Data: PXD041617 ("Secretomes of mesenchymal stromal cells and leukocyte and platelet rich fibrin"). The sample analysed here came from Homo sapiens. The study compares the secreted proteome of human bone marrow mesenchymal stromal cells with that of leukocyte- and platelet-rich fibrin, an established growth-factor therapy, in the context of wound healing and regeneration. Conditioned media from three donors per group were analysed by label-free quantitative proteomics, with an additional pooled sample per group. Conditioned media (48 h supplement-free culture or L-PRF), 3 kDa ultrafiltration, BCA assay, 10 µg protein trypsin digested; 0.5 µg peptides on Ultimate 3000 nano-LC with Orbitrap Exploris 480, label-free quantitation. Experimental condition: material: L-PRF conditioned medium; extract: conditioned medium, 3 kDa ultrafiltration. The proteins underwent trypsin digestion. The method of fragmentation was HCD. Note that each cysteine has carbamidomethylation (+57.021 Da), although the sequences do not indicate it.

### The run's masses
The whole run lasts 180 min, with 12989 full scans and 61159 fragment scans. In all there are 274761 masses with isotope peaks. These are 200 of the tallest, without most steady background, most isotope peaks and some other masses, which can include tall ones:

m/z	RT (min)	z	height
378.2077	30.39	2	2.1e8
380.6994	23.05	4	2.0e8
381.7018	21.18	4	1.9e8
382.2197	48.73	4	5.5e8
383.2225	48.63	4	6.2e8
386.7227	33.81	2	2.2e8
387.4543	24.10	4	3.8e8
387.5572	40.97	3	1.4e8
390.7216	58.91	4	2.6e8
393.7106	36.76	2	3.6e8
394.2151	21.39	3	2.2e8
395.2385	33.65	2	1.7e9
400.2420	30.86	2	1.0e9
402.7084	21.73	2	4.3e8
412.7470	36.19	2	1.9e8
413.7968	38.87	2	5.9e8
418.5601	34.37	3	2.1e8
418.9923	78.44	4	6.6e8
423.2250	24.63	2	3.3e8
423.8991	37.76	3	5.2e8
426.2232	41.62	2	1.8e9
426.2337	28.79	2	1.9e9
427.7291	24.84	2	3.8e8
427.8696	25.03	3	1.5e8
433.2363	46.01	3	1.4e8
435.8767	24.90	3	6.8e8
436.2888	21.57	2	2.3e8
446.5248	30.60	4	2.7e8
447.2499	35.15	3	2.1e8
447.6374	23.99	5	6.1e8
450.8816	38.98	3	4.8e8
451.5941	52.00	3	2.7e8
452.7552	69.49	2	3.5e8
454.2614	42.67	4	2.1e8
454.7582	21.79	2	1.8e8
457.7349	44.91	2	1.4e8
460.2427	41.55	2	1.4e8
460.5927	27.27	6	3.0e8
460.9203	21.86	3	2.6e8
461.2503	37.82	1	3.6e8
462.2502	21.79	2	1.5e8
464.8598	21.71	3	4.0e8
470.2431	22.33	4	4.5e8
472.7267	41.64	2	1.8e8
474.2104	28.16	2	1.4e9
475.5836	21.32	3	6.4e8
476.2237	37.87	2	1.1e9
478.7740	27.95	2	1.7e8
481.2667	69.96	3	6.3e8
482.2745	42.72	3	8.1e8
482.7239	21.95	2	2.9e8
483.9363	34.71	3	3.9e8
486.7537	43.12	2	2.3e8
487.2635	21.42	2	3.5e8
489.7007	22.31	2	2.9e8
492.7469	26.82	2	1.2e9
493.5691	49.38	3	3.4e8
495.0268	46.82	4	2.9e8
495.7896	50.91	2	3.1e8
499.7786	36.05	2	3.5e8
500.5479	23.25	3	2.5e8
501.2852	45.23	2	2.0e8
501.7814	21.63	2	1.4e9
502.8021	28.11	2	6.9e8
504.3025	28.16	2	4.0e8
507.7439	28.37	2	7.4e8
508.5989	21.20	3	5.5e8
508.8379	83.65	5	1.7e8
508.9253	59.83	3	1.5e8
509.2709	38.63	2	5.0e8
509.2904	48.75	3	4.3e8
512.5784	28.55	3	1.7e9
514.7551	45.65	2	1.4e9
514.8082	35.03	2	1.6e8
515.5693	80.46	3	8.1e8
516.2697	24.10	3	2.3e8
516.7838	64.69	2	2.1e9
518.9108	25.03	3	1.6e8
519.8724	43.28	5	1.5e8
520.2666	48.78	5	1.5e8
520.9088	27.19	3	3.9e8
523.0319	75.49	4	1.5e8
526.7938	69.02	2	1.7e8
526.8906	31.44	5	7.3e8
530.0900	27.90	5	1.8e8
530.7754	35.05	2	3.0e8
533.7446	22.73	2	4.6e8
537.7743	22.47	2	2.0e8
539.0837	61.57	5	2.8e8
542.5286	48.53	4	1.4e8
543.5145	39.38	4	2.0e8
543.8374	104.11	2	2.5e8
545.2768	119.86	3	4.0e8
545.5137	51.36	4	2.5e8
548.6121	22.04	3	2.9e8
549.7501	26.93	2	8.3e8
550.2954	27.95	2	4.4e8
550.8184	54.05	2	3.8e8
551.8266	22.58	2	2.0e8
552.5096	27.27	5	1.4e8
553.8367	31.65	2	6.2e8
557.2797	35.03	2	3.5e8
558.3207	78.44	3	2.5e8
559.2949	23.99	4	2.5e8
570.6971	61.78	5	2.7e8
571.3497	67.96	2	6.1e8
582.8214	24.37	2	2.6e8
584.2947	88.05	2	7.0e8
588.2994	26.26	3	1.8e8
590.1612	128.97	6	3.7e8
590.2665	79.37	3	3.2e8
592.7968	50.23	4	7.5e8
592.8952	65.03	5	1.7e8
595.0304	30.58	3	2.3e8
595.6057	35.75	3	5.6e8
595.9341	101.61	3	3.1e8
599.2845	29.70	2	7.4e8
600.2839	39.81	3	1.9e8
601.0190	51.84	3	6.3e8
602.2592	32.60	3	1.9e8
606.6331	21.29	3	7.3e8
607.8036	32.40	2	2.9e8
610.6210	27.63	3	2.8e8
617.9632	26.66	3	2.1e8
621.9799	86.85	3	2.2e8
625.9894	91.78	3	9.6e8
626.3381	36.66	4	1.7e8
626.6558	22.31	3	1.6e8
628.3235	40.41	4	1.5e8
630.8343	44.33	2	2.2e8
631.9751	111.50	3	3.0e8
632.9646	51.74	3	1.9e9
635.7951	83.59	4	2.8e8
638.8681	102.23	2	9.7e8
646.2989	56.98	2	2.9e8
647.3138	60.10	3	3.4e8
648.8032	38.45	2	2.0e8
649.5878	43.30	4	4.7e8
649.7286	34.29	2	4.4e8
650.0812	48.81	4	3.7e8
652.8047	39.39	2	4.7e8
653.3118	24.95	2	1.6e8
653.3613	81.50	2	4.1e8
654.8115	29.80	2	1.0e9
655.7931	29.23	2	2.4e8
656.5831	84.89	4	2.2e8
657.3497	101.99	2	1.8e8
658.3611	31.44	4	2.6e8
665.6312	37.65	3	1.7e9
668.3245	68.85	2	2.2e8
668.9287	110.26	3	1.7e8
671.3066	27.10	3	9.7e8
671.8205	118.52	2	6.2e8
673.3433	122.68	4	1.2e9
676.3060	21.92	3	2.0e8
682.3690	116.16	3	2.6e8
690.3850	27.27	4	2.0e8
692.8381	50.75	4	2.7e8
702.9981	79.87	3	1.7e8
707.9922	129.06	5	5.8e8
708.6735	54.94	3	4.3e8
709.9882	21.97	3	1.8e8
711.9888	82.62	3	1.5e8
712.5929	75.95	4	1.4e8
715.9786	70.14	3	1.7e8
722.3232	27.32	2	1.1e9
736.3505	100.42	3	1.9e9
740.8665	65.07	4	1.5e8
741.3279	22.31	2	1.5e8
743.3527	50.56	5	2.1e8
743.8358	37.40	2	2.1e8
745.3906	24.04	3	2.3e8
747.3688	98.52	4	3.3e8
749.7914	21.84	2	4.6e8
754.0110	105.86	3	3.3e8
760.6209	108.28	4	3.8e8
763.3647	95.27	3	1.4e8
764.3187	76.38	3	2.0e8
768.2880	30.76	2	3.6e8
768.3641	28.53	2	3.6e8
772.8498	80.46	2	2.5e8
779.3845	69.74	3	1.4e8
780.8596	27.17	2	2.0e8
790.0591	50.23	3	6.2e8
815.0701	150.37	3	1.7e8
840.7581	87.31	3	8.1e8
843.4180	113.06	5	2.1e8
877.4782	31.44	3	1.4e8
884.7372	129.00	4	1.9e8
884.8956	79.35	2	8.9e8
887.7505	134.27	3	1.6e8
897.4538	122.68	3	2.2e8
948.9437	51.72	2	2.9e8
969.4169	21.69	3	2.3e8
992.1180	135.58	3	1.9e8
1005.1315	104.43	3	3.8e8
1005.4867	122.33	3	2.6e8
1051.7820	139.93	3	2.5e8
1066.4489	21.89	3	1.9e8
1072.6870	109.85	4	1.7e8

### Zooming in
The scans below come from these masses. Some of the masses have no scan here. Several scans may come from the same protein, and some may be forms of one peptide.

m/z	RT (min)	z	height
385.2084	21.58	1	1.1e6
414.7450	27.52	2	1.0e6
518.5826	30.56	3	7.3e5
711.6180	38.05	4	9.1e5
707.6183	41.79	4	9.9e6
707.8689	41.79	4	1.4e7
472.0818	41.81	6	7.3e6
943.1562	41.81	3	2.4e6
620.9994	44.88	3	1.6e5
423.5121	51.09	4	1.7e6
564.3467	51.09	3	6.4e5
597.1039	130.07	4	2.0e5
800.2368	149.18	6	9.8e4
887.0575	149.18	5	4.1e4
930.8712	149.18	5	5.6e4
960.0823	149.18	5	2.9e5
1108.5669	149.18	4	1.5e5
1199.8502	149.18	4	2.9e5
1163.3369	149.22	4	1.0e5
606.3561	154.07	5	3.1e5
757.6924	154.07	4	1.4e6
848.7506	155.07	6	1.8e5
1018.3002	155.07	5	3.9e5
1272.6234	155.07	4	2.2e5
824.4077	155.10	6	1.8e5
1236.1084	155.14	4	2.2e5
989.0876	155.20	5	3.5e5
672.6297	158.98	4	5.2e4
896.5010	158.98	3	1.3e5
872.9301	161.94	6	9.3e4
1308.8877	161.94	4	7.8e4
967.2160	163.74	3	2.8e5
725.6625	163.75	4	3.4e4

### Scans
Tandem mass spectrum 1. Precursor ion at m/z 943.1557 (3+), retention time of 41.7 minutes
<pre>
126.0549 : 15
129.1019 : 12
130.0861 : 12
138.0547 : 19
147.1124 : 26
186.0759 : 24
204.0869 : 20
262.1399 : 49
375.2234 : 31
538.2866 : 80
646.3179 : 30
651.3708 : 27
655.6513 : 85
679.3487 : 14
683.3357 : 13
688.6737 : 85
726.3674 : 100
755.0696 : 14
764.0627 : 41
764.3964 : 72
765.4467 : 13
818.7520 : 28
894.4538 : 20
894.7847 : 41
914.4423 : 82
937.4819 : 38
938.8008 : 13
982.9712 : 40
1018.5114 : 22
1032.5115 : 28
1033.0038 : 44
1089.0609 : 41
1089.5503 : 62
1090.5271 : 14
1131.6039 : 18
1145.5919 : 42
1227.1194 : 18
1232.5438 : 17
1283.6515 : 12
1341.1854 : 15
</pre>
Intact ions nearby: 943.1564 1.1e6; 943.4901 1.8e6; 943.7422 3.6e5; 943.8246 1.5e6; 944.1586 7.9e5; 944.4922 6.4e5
Interpretation: MLERSNHVSRTEVSSNHVLIYLDK (confidence 0.90)
From: Alpha-2-macroglobulin (A2M, P01023)
Peak annotations: [(147.11, "y1"), (262.14, "y2"), (375.22, "y3"), (538.29, "y4"), (651.37, "y5"), (914.44, "b16²⁺"), (982.97, "b17²⁺"), (1032.51, "b18²⁺"), (1145.59, "b20²⁺"), (1227.12, "b21²⁺"), (1283.65, "b22²⁺"), (1341.19, "b23²⁺"), (129.10, "y1-H2O"), (130.09, "y1-NH3"), (937.48, "precursor-NH3³⁺")]

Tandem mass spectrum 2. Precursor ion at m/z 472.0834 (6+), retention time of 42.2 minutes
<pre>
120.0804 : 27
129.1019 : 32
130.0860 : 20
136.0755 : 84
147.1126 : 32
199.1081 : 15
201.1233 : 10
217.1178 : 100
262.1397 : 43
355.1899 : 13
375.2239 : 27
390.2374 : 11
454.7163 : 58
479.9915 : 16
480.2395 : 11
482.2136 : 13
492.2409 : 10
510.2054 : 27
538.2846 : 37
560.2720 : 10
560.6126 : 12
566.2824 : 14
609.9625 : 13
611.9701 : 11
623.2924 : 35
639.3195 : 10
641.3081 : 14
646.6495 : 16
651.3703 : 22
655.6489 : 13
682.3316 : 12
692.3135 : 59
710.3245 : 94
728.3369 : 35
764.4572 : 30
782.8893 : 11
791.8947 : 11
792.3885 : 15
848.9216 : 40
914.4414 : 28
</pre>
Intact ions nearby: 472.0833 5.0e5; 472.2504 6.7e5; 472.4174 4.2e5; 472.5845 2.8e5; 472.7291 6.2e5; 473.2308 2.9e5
Same neutral mass as scan 1, in a different charge state. Shared peaks include scan 1's b16²⁺, y1, y2, y3, y4 and y5.
Interpretation: MLERSNHVSRTEVSSNHVLIYLDK (confidence 0.90)
From: Alpha-2-macroglobulin (A2M, P01023)
Peak annotations: [(147.11, "y1"), (262.14, "y2"), (375.22, "y3"), (538.28, "y4"), (651.37, "y5"), (764.46, "y6"), (914.44, "b16²⁺"), (609.96, "b16³⁺"), (655.65, "b17³⁺"), (129.10, "y1-H2O"), (130.09, "y1-NH3"), (390.24, "internal-LIY"), (136.08, "immonium Y")]

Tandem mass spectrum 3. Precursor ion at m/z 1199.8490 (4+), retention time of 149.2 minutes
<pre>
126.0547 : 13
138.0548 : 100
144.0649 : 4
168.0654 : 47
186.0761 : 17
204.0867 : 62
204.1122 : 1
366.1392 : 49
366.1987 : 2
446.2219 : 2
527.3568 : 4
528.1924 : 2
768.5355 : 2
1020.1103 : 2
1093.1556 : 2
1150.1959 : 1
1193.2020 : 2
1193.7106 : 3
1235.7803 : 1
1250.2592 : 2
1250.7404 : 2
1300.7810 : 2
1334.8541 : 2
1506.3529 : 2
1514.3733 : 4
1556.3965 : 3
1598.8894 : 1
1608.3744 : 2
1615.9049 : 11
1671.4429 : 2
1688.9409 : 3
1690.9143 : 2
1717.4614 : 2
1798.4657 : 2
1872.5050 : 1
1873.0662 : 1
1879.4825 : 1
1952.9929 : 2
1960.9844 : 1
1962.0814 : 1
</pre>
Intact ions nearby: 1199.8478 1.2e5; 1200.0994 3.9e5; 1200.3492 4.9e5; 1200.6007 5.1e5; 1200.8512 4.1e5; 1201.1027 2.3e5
Interpretation: VSN[+1768.6395]QTLSLFFTVLQDVPVRDLKPAIVK (confidence 0.90)
From: Alpha-2-macroglobulin (A2M, P01023)
Peak annotations: [(527.36, "y5"), (768.54, "y7"), (1235.78, "y11"), (1334.85, "y12"), (1193.20, "y21²⁺"), (138.05, "ox HexNAc fragment"), (144.06, "ox HexNAc fragment"), (168.07, "ox HexNAc-2H2O"), (186.08, "ox HexNAc-H2O"), (204.09, "ox HexNAc"), (366.14, "ox HexHexNAc"), (528.19, "ox Hex2HexNAc"), (1514.37, "Y0²⁺"), (1615.90, "Y1²⁺"), (1688.94, "Y1+Fuc²⁺"), (1717.46, "Y2²⁺"), (1798.47, "Y3²⁺"), (1193.71, "y21²⁺ iso1")]

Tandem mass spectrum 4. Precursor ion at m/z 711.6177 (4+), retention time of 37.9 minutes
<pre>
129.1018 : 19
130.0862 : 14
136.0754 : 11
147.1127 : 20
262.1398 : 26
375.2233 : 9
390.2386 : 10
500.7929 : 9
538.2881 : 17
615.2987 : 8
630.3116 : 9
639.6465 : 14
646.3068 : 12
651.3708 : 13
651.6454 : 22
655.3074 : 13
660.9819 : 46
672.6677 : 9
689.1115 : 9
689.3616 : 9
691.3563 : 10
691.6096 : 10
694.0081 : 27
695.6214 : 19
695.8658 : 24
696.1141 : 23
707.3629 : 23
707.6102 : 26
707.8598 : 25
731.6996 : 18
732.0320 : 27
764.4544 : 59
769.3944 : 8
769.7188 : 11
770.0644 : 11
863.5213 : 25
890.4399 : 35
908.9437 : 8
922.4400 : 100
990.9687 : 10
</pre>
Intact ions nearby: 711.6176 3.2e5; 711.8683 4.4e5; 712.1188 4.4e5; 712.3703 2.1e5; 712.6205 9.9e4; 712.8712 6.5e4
Against scan 2, the neutral mass is about 15.98 Da heavier. The peaks in common include scan 2's y1, y2, y3, y4, y5 and y6. Moved by the same mass, divided by the ion's charge: that scan's b16²⁺ to 922.44, b16³⁺ to 615.30, b17³⁺ to 660.98.
Interpretation: M[+15.9949]LERSNHVSRTEVSSNHVLIYLDK (confidence 0.90)
From: Alpha-2-macroglobulin (A2M, P01023)
Peak annotations: [(147.11, "y1"), (262.14, "y2"), (375.22, "y3"), (538.29, "y4"), (651.37, "y5"), (764.45, "y6"), (863.52, "y7"), (500.79, "y8²⁺"), (922.44, "b16²⁺"), (615.30, "b16³⁺"), (990.97, "b17²⁺"), (660.98, "b17³⁺"), (694.01, "b18³⁺"), (731.70, "b19³⁺"), (769.39, "b20³⁺"), (129.10, "y1-H2O"), (130.09, "y1-NH3"), (695.62, "precursor-CH4SO⁴⁺"), (707.36, "precursor-NH3⁴⁺"), (390.24, "internal-LIY"), (136.08, "immonium Y"), (695.87, "precursor-CH4SO⁴⁺ iso1"), (696.11, "precursor-CH4SO⁴⁺ iso2"), (707.61, "precursor-NH3⁴⁺ iso1"), (707.86, "precursor-NH3⁴⁺ iso2"), (732.03, "b19³⁺ iso1")]

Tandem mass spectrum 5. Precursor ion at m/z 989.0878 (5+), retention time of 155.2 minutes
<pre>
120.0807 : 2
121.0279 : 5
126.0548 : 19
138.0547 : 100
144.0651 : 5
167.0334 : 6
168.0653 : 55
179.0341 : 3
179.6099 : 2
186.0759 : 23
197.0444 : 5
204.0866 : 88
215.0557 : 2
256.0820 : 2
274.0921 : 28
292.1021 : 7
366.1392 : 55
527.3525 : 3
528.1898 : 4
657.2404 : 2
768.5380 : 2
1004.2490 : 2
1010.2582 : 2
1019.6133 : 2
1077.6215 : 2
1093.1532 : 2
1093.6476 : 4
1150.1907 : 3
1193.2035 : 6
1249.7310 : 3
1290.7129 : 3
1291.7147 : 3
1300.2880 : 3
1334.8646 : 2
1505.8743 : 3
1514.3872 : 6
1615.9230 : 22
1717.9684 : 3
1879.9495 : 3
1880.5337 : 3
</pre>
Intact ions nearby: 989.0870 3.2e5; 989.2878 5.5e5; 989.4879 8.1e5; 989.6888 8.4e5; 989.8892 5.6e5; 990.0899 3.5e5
Interpretation: VSN[+1913.6770]QTLSLFFTVLQDVPVRDLKPAIVK (confidence 0.90)
From: Alpha-2-macroglobulin (A2M, P01023)
Peak annotations: [(527.35, "y5"), (768.54, "y7"), (1334.86, "y12"), (1019.61, "y18²⁺"), (1093.15, "y19²⁺"), (1193.20, "y21²⁺"), (1249.73, "y22²⁺"), (1300.29, "y23²⁺"), (1290.71, "b23-H2O²⁺"), (138.05, "ox HexNAc fragment"), (144.07, "ox HexNAc fragment"), (168.07, "ox HexNAc-2H2O"), (186.08, "ox HexNAc-H2O"), (204.09, "ox HexNAc"), (274.09, "ox NeuAc-H2O"), (292.10, "ox NeuAc"), (366.14, "ox HexHexNAc"), (528.19, "ox Hex2HexNAc"), (657.24, "ox HexHexNAcNeuAc"), (1077.62, "Y1³⁺"), (1514.39, "Y0²⁺"), (1615.92, "Y1²⁺"), (120.08, "immonium F"), (1093.65, "y19²⁺ iso1")]

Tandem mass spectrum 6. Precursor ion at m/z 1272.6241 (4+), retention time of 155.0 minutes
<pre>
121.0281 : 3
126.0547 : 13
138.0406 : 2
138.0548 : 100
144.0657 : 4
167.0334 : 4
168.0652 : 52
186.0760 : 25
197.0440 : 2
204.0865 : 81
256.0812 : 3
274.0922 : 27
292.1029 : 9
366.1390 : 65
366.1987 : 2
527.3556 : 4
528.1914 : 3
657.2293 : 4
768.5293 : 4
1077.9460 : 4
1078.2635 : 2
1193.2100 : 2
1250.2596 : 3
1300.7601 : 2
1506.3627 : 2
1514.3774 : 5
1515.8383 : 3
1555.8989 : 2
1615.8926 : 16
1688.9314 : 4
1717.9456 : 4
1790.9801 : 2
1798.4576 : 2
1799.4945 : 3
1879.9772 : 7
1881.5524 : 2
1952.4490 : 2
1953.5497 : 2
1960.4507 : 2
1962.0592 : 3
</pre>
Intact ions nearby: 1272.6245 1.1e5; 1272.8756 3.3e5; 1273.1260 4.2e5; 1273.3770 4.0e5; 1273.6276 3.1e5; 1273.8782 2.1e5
Interpretation: no confident match

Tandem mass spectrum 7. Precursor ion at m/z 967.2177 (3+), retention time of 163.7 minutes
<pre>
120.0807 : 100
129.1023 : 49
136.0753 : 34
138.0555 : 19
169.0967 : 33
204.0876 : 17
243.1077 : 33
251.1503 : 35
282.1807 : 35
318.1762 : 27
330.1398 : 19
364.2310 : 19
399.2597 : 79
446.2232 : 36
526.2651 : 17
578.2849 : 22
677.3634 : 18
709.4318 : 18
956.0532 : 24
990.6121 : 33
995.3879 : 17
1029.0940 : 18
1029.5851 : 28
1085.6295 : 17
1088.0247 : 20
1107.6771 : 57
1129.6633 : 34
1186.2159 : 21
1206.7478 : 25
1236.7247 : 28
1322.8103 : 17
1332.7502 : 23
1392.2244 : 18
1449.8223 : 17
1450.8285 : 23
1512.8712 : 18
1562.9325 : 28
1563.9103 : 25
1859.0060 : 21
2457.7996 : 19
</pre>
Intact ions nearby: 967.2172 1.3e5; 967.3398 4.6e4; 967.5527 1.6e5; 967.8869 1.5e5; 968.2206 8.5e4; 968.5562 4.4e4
Interpretation: VSNQTLSLFFTVLQDVPVRDLKPAIV (confidence 0.90)
From: Alpha-2-macroglobulin (A2M, P01023)
Peak annotations: [(399.26, "y4"), (1107.68, "y10"), (1206.75, "y11"), (1449.82, "y13"), (1562.93, "y14"), (1029.09, "y18²⁺"), (1085.63, "y19²⁺"), (169.10, "b2-H2O"), (282.18, "internal-PAI"), (330.14, "internal-SNQ"), (709.43, "internal-PVRDLK"), (120.08, "immonium F"), (1450.83, "y13 iso1")]

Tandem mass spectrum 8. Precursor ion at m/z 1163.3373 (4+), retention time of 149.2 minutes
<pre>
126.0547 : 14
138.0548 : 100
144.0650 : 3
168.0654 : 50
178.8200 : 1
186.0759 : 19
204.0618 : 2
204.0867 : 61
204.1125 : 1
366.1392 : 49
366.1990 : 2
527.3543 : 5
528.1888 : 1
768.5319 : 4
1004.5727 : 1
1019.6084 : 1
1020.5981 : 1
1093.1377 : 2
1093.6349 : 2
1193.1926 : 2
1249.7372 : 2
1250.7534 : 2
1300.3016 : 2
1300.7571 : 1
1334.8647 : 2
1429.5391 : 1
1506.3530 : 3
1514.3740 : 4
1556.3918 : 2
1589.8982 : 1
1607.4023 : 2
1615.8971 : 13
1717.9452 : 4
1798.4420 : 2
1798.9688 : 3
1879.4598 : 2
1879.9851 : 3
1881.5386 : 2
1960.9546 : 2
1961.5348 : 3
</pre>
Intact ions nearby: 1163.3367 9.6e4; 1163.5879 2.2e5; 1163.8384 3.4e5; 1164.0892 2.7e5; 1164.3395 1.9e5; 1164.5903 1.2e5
Interpretation: VSN[+1622.5816]QTLSLFFTVLQDVPVRDLKPAIVK (confidence 0.90)
From: Alpha-2-macroglobulin (A2M, P01023)
Peak annotations: [(527.35, "y5"), (768.53, "y7"), (1019.61, "y18²⁺"), (1093.14, "y19²⁺"), (1193.19, "y21²⁺"), (1249.74, "y22²⁺"), (138.05, "ox HexNAc fragment"), (144.07, "ox HexNAc fragment"), (168.07, "ox HexNAc-2H2O"), (186.08, "ox HexNAc-H2O"), (204.09, "ox HexNAc"), (366.14, "ox HexHexNAc"), (528.19, "ox Hex2HexNAc"), (1514.37, "Y0²⁺"), (1615.90, "Y1²⁺"), (1093.63, "y19²⁺ iso1")]

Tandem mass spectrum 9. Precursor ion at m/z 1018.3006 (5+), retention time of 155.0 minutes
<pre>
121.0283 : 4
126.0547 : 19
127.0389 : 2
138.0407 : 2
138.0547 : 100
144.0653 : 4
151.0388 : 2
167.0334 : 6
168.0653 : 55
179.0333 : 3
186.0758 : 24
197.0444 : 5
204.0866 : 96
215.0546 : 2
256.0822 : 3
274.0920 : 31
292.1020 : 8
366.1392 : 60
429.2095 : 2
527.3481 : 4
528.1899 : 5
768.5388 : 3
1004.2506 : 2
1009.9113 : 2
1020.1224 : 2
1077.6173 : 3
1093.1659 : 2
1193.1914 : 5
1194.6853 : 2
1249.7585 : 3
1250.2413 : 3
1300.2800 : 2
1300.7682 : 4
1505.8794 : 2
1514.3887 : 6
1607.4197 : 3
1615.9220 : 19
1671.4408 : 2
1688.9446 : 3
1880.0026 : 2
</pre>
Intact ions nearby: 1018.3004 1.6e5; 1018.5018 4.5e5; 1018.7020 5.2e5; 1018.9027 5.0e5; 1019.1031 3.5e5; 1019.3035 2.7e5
Interpretation: unidentified

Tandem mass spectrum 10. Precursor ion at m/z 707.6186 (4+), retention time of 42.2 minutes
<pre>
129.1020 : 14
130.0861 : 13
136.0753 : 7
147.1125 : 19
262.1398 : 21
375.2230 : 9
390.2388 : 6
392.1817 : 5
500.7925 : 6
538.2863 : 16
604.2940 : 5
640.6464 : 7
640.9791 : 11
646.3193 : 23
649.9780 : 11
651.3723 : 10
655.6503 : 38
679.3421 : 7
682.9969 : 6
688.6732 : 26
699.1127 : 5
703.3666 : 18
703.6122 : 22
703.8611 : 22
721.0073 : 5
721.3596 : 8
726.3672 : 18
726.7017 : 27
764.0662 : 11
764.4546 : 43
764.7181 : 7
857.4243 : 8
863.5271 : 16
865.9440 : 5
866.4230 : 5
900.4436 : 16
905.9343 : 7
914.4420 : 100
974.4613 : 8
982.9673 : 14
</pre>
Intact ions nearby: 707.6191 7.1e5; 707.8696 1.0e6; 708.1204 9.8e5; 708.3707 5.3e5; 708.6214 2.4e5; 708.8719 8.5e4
Same neutral mass as scan 1, in a different charge state. Recurring here: scan 1's b16²⁺, b17²⁺, y1, y2, y3, y4 and y5.
Interpretation: MLERSNHVSRTEVSSNHVLIYLDK (confidence 0.90)
From: Alpha-2-macroglobulin (A2M, P01023)
Peak annotations: [(147.11, "y1"), (262.14, "y2"), (375.22, "y3"), (538.29, "y4"), (651.37, "y5"), (764.45, "y6"), (863.53, "y7"), (500.79, "y8²⁺"), (857.42, "b15²⁺"), (914.44, "b16²⁺"), (982.97, "b17²⁺"), (655.65, "b17³⁺"), (688.67, "b18³⁺"), (726.37, "b19³⁺"), (764.07, "b20³⁺"), (129.10, "y1-H2O"), (130.09, "y1-NH3"), (905.93, "b16-NH3²⁺"), (974.46, "b17-NH3²⁺"), (703.37, "precursor-NH3⁴⁺"), (390.24, "internal-LIY"), (392.18, "internal-YLD"), (136.08, "immonium Y"), (703.61, "precursor-NH3⁴⁺ iso1"), (703.86, "precursor-NH3⁴⁺ iso2"), (726.70, "b19³⁺ iso1")]

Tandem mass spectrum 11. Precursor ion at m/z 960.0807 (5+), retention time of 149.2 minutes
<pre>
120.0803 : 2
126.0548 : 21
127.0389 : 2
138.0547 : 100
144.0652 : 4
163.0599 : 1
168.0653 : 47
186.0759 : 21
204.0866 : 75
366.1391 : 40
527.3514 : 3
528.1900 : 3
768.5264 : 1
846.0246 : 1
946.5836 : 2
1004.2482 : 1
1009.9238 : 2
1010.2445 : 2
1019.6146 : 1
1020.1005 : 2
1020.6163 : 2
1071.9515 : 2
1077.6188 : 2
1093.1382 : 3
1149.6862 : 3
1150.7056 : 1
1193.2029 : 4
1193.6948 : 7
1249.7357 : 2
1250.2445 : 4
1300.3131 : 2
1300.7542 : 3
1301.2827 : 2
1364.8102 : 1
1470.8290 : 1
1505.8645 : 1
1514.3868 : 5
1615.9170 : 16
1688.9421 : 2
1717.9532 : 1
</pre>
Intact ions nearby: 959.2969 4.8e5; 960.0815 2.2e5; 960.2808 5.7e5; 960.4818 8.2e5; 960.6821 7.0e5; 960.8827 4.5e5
Interpretation: VSN[+1768.6395]QTLSLFFTVLQDVPVRDLKPAIVK (confidence 0.90)
From: Alpha-2-macroglobulin (A2M, P01023)
Peak annotations: [(527.35, "y5"), (768.53, "y7"), (846.02, "y15²⁺"), (1019.61, "y18²⁺"), (1093.14, "y19²⁺"), (1149.69, "y20²⁺"), (1193.20, "y21²⁺"), (1249.74, "y22²⁺"), (138.05, "ox HexNAc fragment"), (144.07, "ox HexNAc fragment"), (168.07, "ox HexNAc-2H2O"), (186.08, "ox HexNAc-H2O"), (204.09, "ox HexNAc"), (366.14, "ox HexHexNAc"), (528.19, "ox Hex2HexNAc"), (1009.92, "Y0³⁺"), (1077.62, "Y1³⁺"), (1514.39, "Y0²⁺"), (1615.92, "Y1²⁺"), (1688.94, "Y1+Fuc²⁺"), (120.08, "immonium F"), (1193.69, "y21²⁺ iso1"), (1250.24, "y22²⁺ iso1")]

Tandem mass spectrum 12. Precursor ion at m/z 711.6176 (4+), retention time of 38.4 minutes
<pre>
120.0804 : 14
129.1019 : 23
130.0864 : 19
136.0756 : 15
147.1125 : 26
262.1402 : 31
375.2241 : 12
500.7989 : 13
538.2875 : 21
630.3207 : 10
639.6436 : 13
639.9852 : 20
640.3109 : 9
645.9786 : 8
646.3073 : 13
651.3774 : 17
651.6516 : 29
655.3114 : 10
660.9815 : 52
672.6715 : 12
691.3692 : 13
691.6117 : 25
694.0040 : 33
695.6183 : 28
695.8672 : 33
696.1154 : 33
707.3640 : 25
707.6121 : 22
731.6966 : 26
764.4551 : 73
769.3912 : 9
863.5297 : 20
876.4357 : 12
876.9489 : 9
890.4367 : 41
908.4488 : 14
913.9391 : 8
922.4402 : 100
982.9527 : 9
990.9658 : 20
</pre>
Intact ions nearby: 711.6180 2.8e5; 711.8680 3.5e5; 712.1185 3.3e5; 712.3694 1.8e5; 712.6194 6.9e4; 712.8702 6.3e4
Same precursor as scan 4. Recurring here: that scan's y1, y2, y3, y4, y5, y6, y7 and y8²⁺.
Interpretation: M[+15.9949]LERSNHVSRTEVSSNHVLIYLDK (confidence 0.90)
From: Alpha-2-macroglobulin (A2M, P01023)
Peak annotations: [(147.11, "y1"), (262.14, "y2"), (375.22, "y3"), (538.29, "y4"), (651.38, "y5"), (764.46, "y6"), (863.53, "y7"), (500.80, "y8²⁺"), (922.44, "b16²⁺"), (990.97, "b17²⁺"), (660.98, "b17³⁺"), (694.00, "b18³⁺"), (731.70, "b19³⁺"), (769.39, "b20³⁺"), (129.10, "y1-H2O"), (130.09, "y1-NH3"), (695.62, "precursor-CH4SO⁴⁺"), (707.36, "precursor-NH3⁴⁺"), (136.08, "immonium Y"), (695.87, "precursor-CH4SO⁴⁺ iso1"), (696.12, "precursor-CH4SO⁴⁺ iso2"), (707.61, "precursor-NH3⁴⁺ iso1")]

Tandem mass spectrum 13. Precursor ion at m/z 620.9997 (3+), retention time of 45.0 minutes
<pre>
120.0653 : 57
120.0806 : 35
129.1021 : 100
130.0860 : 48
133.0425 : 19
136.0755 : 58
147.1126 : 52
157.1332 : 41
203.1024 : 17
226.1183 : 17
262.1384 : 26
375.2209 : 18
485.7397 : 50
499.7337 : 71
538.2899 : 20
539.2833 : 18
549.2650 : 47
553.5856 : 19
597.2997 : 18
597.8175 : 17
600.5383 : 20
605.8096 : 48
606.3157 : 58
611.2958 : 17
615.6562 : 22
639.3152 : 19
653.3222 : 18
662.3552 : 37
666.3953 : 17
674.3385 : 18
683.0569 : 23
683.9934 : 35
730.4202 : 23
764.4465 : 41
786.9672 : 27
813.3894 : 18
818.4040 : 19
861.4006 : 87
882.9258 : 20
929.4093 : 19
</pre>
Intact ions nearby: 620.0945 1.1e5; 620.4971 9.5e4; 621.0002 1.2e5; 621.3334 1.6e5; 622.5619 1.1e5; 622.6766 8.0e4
Compared with scan 1, the neutral mass is about 966.47 Da lighter. Recurring here: that scan's y1, y2, y3 and y4. Moved by the same mass, divided by the ion's charge: scan 1's b17²⁺ to 499.73 (b9²⁺ here), b18²⁺ to 549.27 (b10²⁺ here), b20²⁺ to 662.36 (b12²⁺ here).
Interpretation: SRTEVSSNHVLIYLDK (confidence 0.99)
From: Alpha-2-macroglobulin (A2M, P01023)
Peak annotations: [(147.11, "y1"), (262.14, "y2"), (375.22, "y3"), (538.29, "y4"), (764.45, "y6"), (861.40, "b8"), (499.73, "b9²⁺"), (549.27, "b10²⁺"), (605.81, "b11²⁺"), (662.36, "b12²⁺"), (129.10, "y1-H2O"), (130.09, "y1-NH3"), (597.30, "b11-NH3²⁺"), (136.08, "immonium Y"), (606.32, "b11²⁺ iso1")]

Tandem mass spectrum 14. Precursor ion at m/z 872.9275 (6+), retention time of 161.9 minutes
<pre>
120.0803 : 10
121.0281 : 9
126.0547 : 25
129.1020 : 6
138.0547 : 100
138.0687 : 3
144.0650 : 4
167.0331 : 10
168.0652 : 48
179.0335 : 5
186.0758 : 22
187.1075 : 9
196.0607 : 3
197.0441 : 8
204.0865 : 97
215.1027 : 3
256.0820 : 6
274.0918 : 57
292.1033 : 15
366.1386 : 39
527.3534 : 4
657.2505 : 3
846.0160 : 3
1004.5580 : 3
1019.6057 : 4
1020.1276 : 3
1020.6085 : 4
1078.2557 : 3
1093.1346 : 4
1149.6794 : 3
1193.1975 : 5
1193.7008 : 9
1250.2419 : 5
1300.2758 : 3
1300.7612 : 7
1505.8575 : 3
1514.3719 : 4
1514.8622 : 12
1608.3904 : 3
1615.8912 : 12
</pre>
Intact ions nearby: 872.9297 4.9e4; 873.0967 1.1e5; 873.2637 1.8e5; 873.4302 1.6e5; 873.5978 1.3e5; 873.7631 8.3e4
Interpretation: VSN[+2204.7724]QTLSLFFTVLQDVPVRDLKPAIVK (confidence 0.90)
From: Alpha-2-macroglobulin (A2M, P01023)
Peak annotations: [(527.35, "y5"), (846.02, "y15²⁺"), (1019.61, "y18²⁺"), (1093.13, "y19²⁺"), (1149.68, "y20²⁺"), (1193.20, "y21²⁺"), (1300.28, "y23²⁺"), (187.11, "b2"), (129.10, "y1-H2O"), (138.05, "ox HexNAc fragment"), (144.07, "ox HexNAc fragment"), (168.07, "ox HexNAc-2H2O"), (186.08, "ox HexNAc-H2O"), (204.09, "ox HexNAc"), (274.09, "ox NeuAc-H2O"), (292.10, "ox NeuAc"), (366.14, "ox HexHexNAc"), (1514.37, "Y0²⁺"), (1615.89, "Y1²⁺"), (215.10, "internal-DV"), (120.08, "immonium F"), (1193.70, "y21²⁺ iso1"), (1514.86, "Y0²⁺ iso1")]

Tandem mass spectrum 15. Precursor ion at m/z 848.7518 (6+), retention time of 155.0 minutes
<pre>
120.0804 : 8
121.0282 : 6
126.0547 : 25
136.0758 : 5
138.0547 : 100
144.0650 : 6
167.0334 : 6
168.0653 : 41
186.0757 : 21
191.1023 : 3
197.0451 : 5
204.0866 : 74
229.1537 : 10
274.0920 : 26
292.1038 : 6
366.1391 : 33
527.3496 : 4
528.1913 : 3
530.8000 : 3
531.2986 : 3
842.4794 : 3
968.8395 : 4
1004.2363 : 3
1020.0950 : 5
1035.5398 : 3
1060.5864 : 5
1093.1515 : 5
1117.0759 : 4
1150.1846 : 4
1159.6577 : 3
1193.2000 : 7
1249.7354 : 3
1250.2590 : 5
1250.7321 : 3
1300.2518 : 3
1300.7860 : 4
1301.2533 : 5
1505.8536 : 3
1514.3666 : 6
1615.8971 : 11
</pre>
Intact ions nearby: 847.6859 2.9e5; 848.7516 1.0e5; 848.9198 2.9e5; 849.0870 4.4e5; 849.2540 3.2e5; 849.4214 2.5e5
Interpretation: no reliable match

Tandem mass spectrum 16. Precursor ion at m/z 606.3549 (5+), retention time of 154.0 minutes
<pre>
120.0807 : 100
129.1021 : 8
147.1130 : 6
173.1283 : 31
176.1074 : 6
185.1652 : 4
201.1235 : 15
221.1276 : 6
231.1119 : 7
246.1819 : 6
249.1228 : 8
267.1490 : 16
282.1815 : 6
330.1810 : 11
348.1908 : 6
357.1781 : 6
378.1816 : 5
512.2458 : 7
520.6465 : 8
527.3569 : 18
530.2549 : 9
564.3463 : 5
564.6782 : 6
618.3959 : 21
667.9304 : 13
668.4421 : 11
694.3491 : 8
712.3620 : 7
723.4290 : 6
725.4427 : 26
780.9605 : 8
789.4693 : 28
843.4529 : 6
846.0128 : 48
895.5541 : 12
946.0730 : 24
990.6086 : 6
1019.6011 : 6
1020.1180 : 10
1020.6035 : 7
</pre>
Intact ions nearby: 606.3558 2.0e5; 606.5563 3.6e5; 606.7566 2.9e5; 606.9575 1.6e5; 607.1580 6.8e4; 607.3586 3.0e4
Interpretation: VSNQTLSLFFTVLQDVPVRDLKPAIVK (confidence 0.99)
From: Alpha-2-macroglobulin (A2M, P01023)
Peak annotations: [(147.11, "y1"), (246.18, "y2"), (527.36, "y5"), (618.40, "y11²⁺"), (667.93, "y12²⁺"), (725.44, "y13²⁺"), (789.47, "y14²⁺"), (846.01, "y15²⁺"), (564.35, "y15³⁺"), (895.55, "y16²⁺"), (946.07, "y17²⁺"), (1019.60, "y18²⁺"), (530.25, "b5"), (843.45, "b8"), (129.10, "y1-H2O"), (780.96, "y14-NH3²⁺"), (512.25, "b5-H2O"), (712.36, "b7-H2O"), (173.13, "internal-LS-CO"), (201.12, "internal-LS"), (221.13, "internal-FT-CO"), (231.11, "internal-FT-H2O"), (249.12, "internal-FT"), (282.18, "internal-PAI"), (330.18, "internal-SLF-H2O"), (348.19, "internal-SLF"), (357.18, "internal-LQD"), (120.08, "immonium F"), (564.68, "y15³⁺ iso1")]

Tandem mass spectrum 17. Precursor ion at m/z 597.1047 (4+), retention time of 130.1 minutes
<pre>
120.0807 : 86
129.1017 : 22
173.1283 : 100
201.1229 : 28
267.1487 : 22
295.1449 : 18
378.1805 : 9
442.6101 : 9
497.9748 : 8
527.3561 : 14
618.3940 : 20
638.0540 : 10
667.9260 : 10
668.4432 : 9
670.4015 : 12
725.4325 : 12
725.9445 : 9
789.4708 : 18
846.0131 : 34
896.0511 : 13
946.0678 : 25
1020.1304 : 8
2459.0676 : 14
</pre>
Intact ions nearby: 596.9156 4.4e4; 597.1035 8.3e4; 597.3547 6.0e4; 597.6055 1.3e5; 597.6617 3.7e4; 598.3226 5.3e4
Relative to scan 16, the neutral mass is about 642.35 Da lighter. Shared peaks include that scan's y5, y11²⁺, y12²⁺, y14²⁺, y15²⁺ and y17²⁺.
Interpretation: SLFFTVLQDVPVRDLKPAIVK (confidence 0.90)
From: Alpha-2-macroglobulin (A2M, P01023)
Peak annotations: [(527.36, "y5"), (618.39, "y11²⁺"), (667.93, "y12²⁺"), (789.47, "y14²⁺"), (846.01, "y15²⁺"), (946.07, "y17²⁺"), (201.12, "b2"), (129.10, "y1-H2O"), (173.13, "a2"), (267.15, "internal-FF-CO"), (295.14, "internal-FF"), (120.08, "immonium F")]

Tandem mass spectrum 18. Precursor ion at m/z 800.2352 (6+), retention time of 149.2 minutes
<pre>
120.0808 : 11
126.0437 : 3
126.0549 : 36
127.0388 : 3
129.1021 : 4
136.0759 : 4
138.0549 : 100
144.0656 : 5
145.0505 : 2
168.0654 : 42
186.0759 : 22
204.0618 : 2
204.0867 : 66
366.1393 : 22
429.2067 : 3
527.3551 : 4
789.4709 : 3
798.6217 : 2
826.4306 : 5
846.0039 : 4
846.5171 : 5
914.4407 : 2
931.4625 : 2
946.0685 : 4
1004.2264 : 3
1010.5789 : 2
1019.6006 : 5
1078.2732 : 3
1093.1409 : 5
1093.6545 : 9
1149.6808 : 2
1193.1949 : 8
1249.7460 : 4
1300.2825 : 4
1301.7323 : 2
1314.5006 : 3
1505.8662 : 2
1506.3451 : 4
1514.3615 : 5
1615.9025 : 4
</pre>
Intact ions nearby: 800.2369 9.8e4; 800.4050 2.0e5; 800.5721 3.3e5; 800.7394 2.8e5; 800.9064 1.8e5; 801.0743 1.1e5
Interpretation: VSNQTLSLFFTVLQDVPVRDLKPAIVK carrying about 1769 Da of N-glycan of unsettled composition (confidence 0.90)
From: Alpha-2-macroglobulin (A2M, P01023)
Peak annotations: [(527.36, "y5"), (789.47, "y14²⁺"), (846.00, "y15²⁺"), (946.07, "y17²⁺"), (1019.60, "y18²⁺"), (1093.14, "y19²⁺"), (1149.68, "y20²⁺"), (1193.19, "y21²⁺"), (1249.75, "y22²⁺"), (429.21, "b4"), (129.10, "y1-H2O"), (826.43, "b8-NH3"), (138.05, "ox HexNAc fragment"), (144.07, "ox HexNAc fragment"), (168.07, "ox HexNAc-2H2O"), (186.08, "ox HexNAc-H2O"), (204.09, "ox HexNAc"), (366.14, "ox HexHexNAc"), (1514.36, "Y0²⁺"), (1615.90, "Y1²⁺"), (120.08, "immonium F")]

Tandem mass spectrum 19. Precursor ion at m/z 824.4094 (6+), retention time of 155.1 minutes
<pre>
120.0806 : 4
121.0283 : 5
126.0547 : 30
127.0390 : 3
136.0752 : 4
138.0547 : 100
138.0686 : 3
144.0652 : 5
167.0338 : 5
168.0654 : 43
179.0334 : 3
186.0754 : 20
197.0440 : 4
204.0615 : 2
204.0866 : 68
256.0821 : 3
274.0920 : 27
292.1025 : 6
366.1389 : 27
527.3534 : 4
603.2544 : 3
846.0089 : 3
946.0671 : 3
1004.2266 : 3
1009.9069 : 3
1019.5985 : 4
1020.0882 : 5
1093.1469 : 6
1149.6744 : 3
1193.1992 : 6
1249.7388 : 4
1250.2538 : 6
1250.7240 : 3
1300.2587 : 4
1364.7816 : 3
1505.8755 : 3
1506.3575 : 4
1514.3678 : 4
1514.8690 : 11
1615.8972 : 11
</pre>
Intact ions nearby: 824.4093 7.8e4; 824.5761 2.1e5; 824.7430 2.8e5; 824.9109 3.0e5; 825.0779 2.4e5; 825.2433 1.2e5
Interpretation: VSN[+1913.6770]QTLSLFFTVLQDVPVRDLKPAIVK (confidence 0.90)
From: Alpha-2-macroglobulin (A2M, P01023)
Peak annotations: [(527.35, "y5"), (846.01, "y15²⁺"), (946.07, "y17²⁺"), (1019.60, "y18²⁺"), (1093.15, "y19²⁺"), (1149.67, "y20²⁺"), (1193.20, "y21²⁺"), (1249.74, "y22²⁺"), (1300.26, "y23²⁺"), (138.05, "ox HexNAc fragment"), (144.07, "ox HexNAc fragment"), (168.07, "ox HexNAc-2H2O"), (186.08, "ox HexNAc-H2O"), (204.09, "ox HexNAc"), (274.09, "ox NeuAc-H2O"), (292.10, "ox NeuAc"), (366.14, "ox HexHexNAc"), (1009.91, "Y0³⁺"), (1514.37, "Y0²⁺"), (1615.90, "Y1²⁺"), (120.08, "immonium F"), (1514.87, "Y0²⁺ iso1")]

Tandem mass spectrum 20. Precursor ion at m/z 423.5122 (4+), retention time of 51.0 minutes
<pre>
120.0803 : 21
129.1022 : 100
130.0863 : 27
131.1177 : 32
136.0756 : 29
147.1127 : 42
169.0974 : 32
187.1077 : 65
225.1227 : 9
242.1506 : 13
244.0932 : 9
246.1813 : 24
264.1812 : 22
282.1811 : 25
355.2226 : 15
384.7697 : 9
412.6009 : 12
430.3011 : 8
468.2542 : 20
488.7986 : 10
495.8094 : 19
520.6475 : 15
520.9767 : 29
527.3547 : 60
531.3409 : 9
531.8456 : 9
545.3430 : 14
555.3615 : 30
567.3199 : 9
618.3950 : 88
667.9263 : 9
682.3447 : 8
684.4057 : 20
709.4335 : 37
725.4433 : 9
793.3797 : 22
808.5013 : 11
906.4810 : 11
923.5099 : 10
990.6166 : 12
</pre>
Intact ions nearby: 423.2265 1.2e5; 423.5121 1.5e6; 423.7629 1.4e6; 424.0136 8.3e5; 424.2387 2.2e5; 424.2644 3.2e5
Against scan 17, the neutral mass is about 694.37 Da lighter. Shared peaks include scan 17's y5, y11²⁺ and y12²⁺.
Interpretation: LQDVPVRDLKPAIVK (confidence 0.99)
From: Alpha-2-macroglobulin (A2M, P01023)
Peak annotations: [(147.11, "y1"), (246.18, "y2"), (430.30, "y4"), (527.35, "y5"), (264.18, "y5²⁺"), (384.77, "y7²⁺"), (618.40, "y11²⁺"), (412.60, "y11³⁺"), (667.93, "y12²⁺"), (725.44, "y13²⁺"), (242.15, "b2"), (129.10, "y1-H2O"), (130.09, "y1-NH3"), (225.12, "b2-NH3"), (282.18, "internal-PAI"), (468.25, "internal-PVRD"), (709.43, "internal-PVRDLK")]

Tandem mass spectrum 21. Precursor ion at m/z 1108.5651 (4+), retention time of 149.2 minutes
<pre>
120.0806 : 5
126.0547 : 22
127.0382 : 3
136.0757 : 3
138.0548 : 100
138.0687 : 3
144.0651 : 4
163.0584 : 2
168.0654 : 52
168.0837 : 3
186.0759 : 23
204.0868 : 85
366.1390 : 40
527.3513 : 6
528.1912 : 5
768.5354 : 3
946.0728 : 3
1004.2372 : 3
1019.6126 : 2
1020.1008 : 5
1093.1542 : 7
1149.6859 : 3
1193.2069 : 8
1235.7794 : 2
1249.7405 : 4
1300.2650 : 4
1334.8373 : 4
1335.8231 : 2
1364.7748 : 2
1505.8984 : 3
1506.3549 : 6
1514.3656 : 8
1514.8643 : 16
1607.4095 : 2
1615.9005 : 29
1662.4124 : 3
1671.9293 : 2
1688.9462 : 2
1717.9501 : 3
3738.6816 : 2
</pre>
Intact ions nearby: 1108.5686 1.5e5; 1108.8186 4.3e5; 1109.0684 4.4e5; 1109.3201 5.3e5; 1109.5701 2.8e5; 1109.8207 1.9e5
Interpretation: VSN[+1403.5073]QTLSLFFTVLQDVPVRDLKPAIVK (confidence 0.90)
From: Alpha-2-macroglobulin (A2M, P01023)
Peak annotations: [(527.35, "y5"), (768.54, "y7"), (1235.78, "y11"), (1334.84, "y12"), (946.07, "y17²⁺"), (1019.61, "y18²⁺"), (1093.15, "y19²⁺"), (1149.69, "y20²⁺"), (1193.21, "y21²⁺"), (1249.74, "y22²⁺"), (1300.27, "y23²⁺"), (138.05, "ox HexNAc fragment"), (144.07, "ox HexNAc fragment"), (168.07, "ox HexNAc-2H2O"), (186.08, "ox HexNAc-H2O"), (204.09, "ox HexNAc"), (366.14, "ox HexHexNAc"), (528.19, "ox Hex2HexNAc"), (1514.37, "Y0²⁺"), (1615.90, "Y1²⁺"), (1688.95, "Y1+Fuc²⁺"), (120.08, "immonium F"), (1514.86, "Y0²⁺ iso1")]

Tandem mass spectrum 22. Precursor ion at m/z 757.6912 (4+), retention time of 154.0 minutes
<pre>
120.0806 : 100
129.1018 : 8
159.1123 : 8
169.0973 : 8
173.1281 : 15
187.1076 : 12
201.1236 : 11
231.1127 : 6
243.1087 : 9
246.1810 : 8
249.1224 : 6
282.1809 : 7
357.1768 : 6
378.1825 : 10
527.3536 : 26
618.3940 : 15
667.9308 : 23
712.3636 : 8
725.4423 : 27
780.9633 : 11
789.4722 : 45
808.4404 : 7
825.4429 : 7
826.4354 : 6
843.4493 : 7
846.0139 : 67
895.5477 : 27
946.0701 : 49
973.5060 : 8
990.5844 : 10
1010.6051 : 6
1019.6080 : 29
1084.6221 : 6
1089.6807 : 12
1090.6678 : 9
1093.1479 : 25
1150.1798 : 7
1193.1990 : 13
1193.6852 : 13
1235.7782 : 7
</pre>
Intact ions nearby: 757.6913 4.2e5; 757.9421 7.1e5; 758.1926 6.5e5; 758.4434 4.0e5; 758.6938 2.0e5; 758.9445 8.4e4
Same neutral mass as scan 16, in a different charge state and at about the same time. Recurring here: scan 16's y11²⁺, y12²⁺, y13²⁺, y14²⁺, y15²⁺, y16²⁺, y17²⁺ and y18²⁺.
Interpretation: VSNQTLSLFFTVLQDVPVRDLKPAIVK (confidence 0.99)
From: Alpha-2-macroglobulin (A2M, P01023)
Peak annotations: [(246.18, "y2"), (527.35, "y5"), (1235.78, "y11"), (618.39, "y11²⁺"), (667.93, "y12²⁺"), (725.44, "y13²⁺"), (789.47, "y14²⁺"), (846.01, "y15²⁺"), (895.55, "y16²⁺"), (946.07, "y17²⁺"), (1019.61, "y18²⁺"), (1093.15, "y19²⁺"), (1193.20, "y21²⁺"), (187.11, "b2"), (843.45, "b8"), (129.10, "y1-H2O"), (780.96, "y14-NH3²⁺"), (1010.61, "y18-H2O²⁺"), (1084.62, "y19-NH3²⁺"), (169.10, "b2-H2O"), (712.36, "b7-H2O"), (825.44, "b8-H2O"), (826.44, "b8-NH3"), (973.51, "b9-NH3"), (159.11, "a2"), (173.13, "internal-LS-CO"), (201.12, "internal-LS"), (231.11, "internal-FT-H2O"), (243.11, "internal-NQ"), (249.12, "internal-FT"), (282.18, "internal-PAI"), (357.18, "internal-LQD"), (120.08, "immonium F")]

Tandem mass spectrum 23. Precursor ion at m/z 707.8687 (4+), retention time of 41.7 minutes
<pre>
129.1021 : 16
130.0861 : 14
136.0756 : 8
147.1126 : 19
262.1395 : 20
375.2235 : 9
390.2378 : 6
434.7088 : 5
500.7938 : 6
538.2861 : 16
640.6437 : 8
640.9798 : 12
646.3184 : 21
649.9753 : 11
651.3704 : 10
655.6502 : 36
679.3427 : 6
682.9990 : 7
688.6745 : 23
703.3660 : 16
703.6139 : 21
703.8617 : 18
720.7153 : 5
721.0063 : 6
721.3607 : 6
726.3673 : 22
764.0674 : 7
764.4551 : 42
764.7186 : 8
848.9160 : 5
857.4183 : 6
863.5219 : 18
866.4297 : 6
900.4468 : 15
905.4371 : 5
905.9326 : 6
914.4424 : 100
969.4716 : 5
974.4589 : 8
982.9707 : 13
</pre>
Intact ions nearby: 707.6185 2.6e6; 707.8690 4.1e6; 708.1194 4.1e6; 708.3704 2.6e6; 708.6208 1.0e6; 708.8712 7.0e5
Interpretation: MLERSNHVSRTEVSSNHVLIYLDK as its M+1 isotope (confidence 0.90)
From: Alpha-2-macroglobulin (A2M, P01023)
Peak annotations: [(147.11, "y1"), (262.14, "y2"), (375.22, "y3"), (538.29, "y4"), (651.37, "y5"), (764.46, "y6"), (863.52, "y7"), (500.79, "y8²⁺"), (434.71, "b7²⁺"), (857.42, "b15²⁺"), (914.44, "b16²⁺"), (982.97, "b17²⁺"), (655.65, "b17³⁺"), (688.67, "b18³⁺"), (726.37, "b19³⁺"), (764.07, "b20³⁺"), (129.10, "y1-H2O"), (130.09, "y1-NH3"), (905.44, "b16-H2O²⁺"), (905.93, "b16-NH3²⁺"), (974.46, "b17-NH3²⁺"), (703.37, "precursor-NH3⁴⁺"), (390.24, "internal-LIY"), (136.08, "immonium Y"), (703.61, "precursor-NH3⁴⁺ iso1"), (703.86, "precursor-NH3⁴⁺ iso2")]

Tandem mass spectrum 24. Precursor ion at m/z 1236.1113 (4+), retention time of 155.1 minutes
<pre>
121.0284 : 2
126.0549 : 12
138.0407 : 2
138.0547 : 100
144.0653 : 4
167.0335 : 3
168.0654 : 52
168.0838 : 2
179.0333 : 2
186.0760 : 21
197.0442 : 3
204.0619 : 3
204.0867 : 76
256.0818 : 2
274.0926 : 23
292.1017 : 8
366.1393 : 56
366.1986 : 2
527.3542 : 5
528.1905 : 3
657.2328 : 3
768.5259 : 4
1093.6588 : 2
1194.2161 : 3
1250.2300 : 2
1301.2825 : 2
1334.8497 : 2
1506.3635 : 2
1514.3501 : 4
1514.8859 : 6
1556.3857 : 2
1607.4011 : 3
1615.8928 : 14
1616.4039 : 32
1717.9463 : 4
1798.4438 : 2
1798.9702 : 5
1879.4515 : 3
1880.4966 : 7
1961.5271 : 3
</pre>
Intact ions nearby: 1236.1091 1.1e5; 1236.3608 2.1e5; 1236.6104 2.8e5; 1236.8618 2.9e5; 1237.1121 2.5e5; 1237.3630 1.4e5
Interpretation: unidentified

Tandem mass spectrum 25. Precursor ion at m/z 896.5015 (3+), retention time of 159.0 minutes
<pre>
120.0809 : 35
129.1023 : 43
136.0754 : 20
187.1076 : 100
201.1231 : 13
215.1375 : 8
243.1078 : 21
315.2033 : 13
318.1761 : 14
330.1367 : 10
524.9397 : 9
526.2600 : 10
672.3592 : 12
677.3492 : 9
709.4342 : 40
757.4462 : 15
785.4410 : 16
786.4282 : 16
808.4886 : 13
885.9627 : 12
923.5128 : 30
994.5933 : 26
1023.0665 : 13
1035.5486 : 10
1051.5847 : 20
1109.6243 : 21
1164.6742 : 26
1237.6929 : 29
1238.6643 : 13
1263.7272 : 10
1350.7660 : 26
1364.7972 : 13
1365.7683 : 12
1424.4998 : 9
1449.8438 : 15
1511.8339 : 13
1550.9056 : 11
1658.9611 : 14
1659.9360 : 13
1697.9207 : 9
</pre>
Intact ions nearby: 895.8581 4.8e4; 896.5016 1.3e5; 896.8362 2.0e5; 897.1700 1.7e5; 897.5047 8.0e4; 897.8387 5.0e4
Against scan 7, the neutral mass is about 212.15 Da lighter. Moved by the same mass: scan 7's y11 to 994.59 (y9 here), y13 to 1237.69 (y11 here), y14 to 1350.77 (y12 here).
Interpretation: VSNQTLSLFFTVLQDVPVRDLKPA (confidence 0.90)
From: Alpha-2-macroglobulin (A2M, P01023)
Peak annotations: [(315.20, "y3"), (994.59, "y9"), (1109.62, "y10"), (1237.69, "y11"), (1350.77, "y12"), (1449.84, "y13"), (1550.91, "y14"), (1023.07, "y18²⁺"), (187.11, "b2"), (1238.66, "b11"), (709.43, "internal-PVRDLK"), (120.08, "immonium F")]

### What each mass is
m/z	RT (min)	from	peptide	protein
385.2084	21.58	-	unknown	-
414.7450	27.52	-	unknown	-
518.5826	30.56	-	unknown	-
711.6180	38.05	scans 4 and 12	M[+15.9949]LERSNHVSRTEVSSNHVLIYLDK	A2M
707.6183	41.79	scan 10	MLERSNHVSRTEVSSNHVLIYLDK	A2M
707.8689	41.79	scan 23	MLERSNHVSRTEVSSNHVLIYLDK as its M+1 isotope	A2M
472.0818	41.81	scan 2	MLERSNHVSRTEVSSNHVLIYLDK	A2M
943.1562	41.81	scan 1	MLERSNHVSRTEVSSNHVLIYLDK	A2M
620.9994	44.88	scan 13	SRTEVSSNHVLIYLDK	A2M
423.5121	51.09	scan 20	LQDVPVRDLKPAIVK	A2M
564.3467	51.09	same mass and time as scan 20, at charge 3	LQDVPVRDLKPAIVK	A2M
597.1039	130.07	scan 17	SLFFTVLQDVPVRDLKPAIVK	A2M
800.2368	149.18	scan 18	VSNQTLSLFFTVLQDVPVRDLKPAIVK carrying about 1769 Da of N-glycan of unsettled composition	A2M
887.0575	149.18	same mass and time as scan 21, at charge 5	VSN[+1403.5073]QTLSLFFTVLQDVPVRDLKPAIVK	A2M
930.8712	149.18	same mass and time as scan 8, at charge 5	VSN[+1622.5816]QTLSLFFTVLQDVPVRDLKPAIVK	A2M
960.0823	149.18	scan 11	VSN[+1768.6395]QTLSLFFTVLQDVPVRDLKPAIVK	A2M
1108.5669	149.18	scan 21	VSN[+1403.5073]QTLSLFFTVLQDVPVRDLKPAIVK	A2M
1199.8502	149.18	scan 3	VSN[+1768.6395]QTLSLFFTVLQDVPVRDLKPAIVK	A2M
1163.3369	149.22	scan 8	VSN[+1622.5816]QTLSLFFTVLQDVPVRDLKPAIVK	A2M
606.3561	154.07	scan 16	VSNQTLSLFFTVLQDVPVRDLKPAIVK	A2M
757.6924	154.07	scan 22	VSNQTLSLFFTVLQDVPVRDLKPAIVK	A2M
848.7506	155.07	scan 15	unknown	-
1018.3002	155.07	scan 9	unknown	-
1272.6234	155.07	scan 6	unknown	-
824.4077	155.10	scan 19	VSN[+1913.6770]QTLSLFFTVLQDVPVRDLKPAIVK	A2M
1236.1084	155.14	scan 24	unknown	-
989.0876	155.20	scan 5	VSN[+1913.6770]QTLSLFFTVLQDVPVRDLKPAIVK	A2M
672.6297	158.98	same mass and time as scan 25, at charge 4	VSNQTLSLFFTVLQDVPVRDLKPA	A2M
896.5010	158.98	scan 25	VSNQTLSLFFTVLQDVPVRDLKPA	A2M
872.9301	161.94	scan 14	VSN[+2204.7724]QTLSLFFTVLQDVPVRDLKPAIVK	A2M
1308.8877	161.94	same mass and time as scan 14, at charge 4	VSN[+2204.7724]QTLSLFFTVLQDVPVRDLKPAIVK	A2M
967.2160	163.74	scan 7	VSNQTLSLFFTVLQDVPVRDLKPAIV	A2M
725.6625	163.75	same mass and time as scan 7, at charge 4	VSNQTLSLFFTVLQDVPVRDLKPAIV	A2M

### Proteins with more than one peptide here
- Scans 1, 2, 3, 4, 5, 7, 8, 10, 11, 12, 13, 14, 16, 17, 18, 19, 20, 21, 22, 23 and 25: 7 peptides of Alpha-2-macroglobulin (A2M, P01023). These scans cover residues 1398-1448 of its 1474 residues.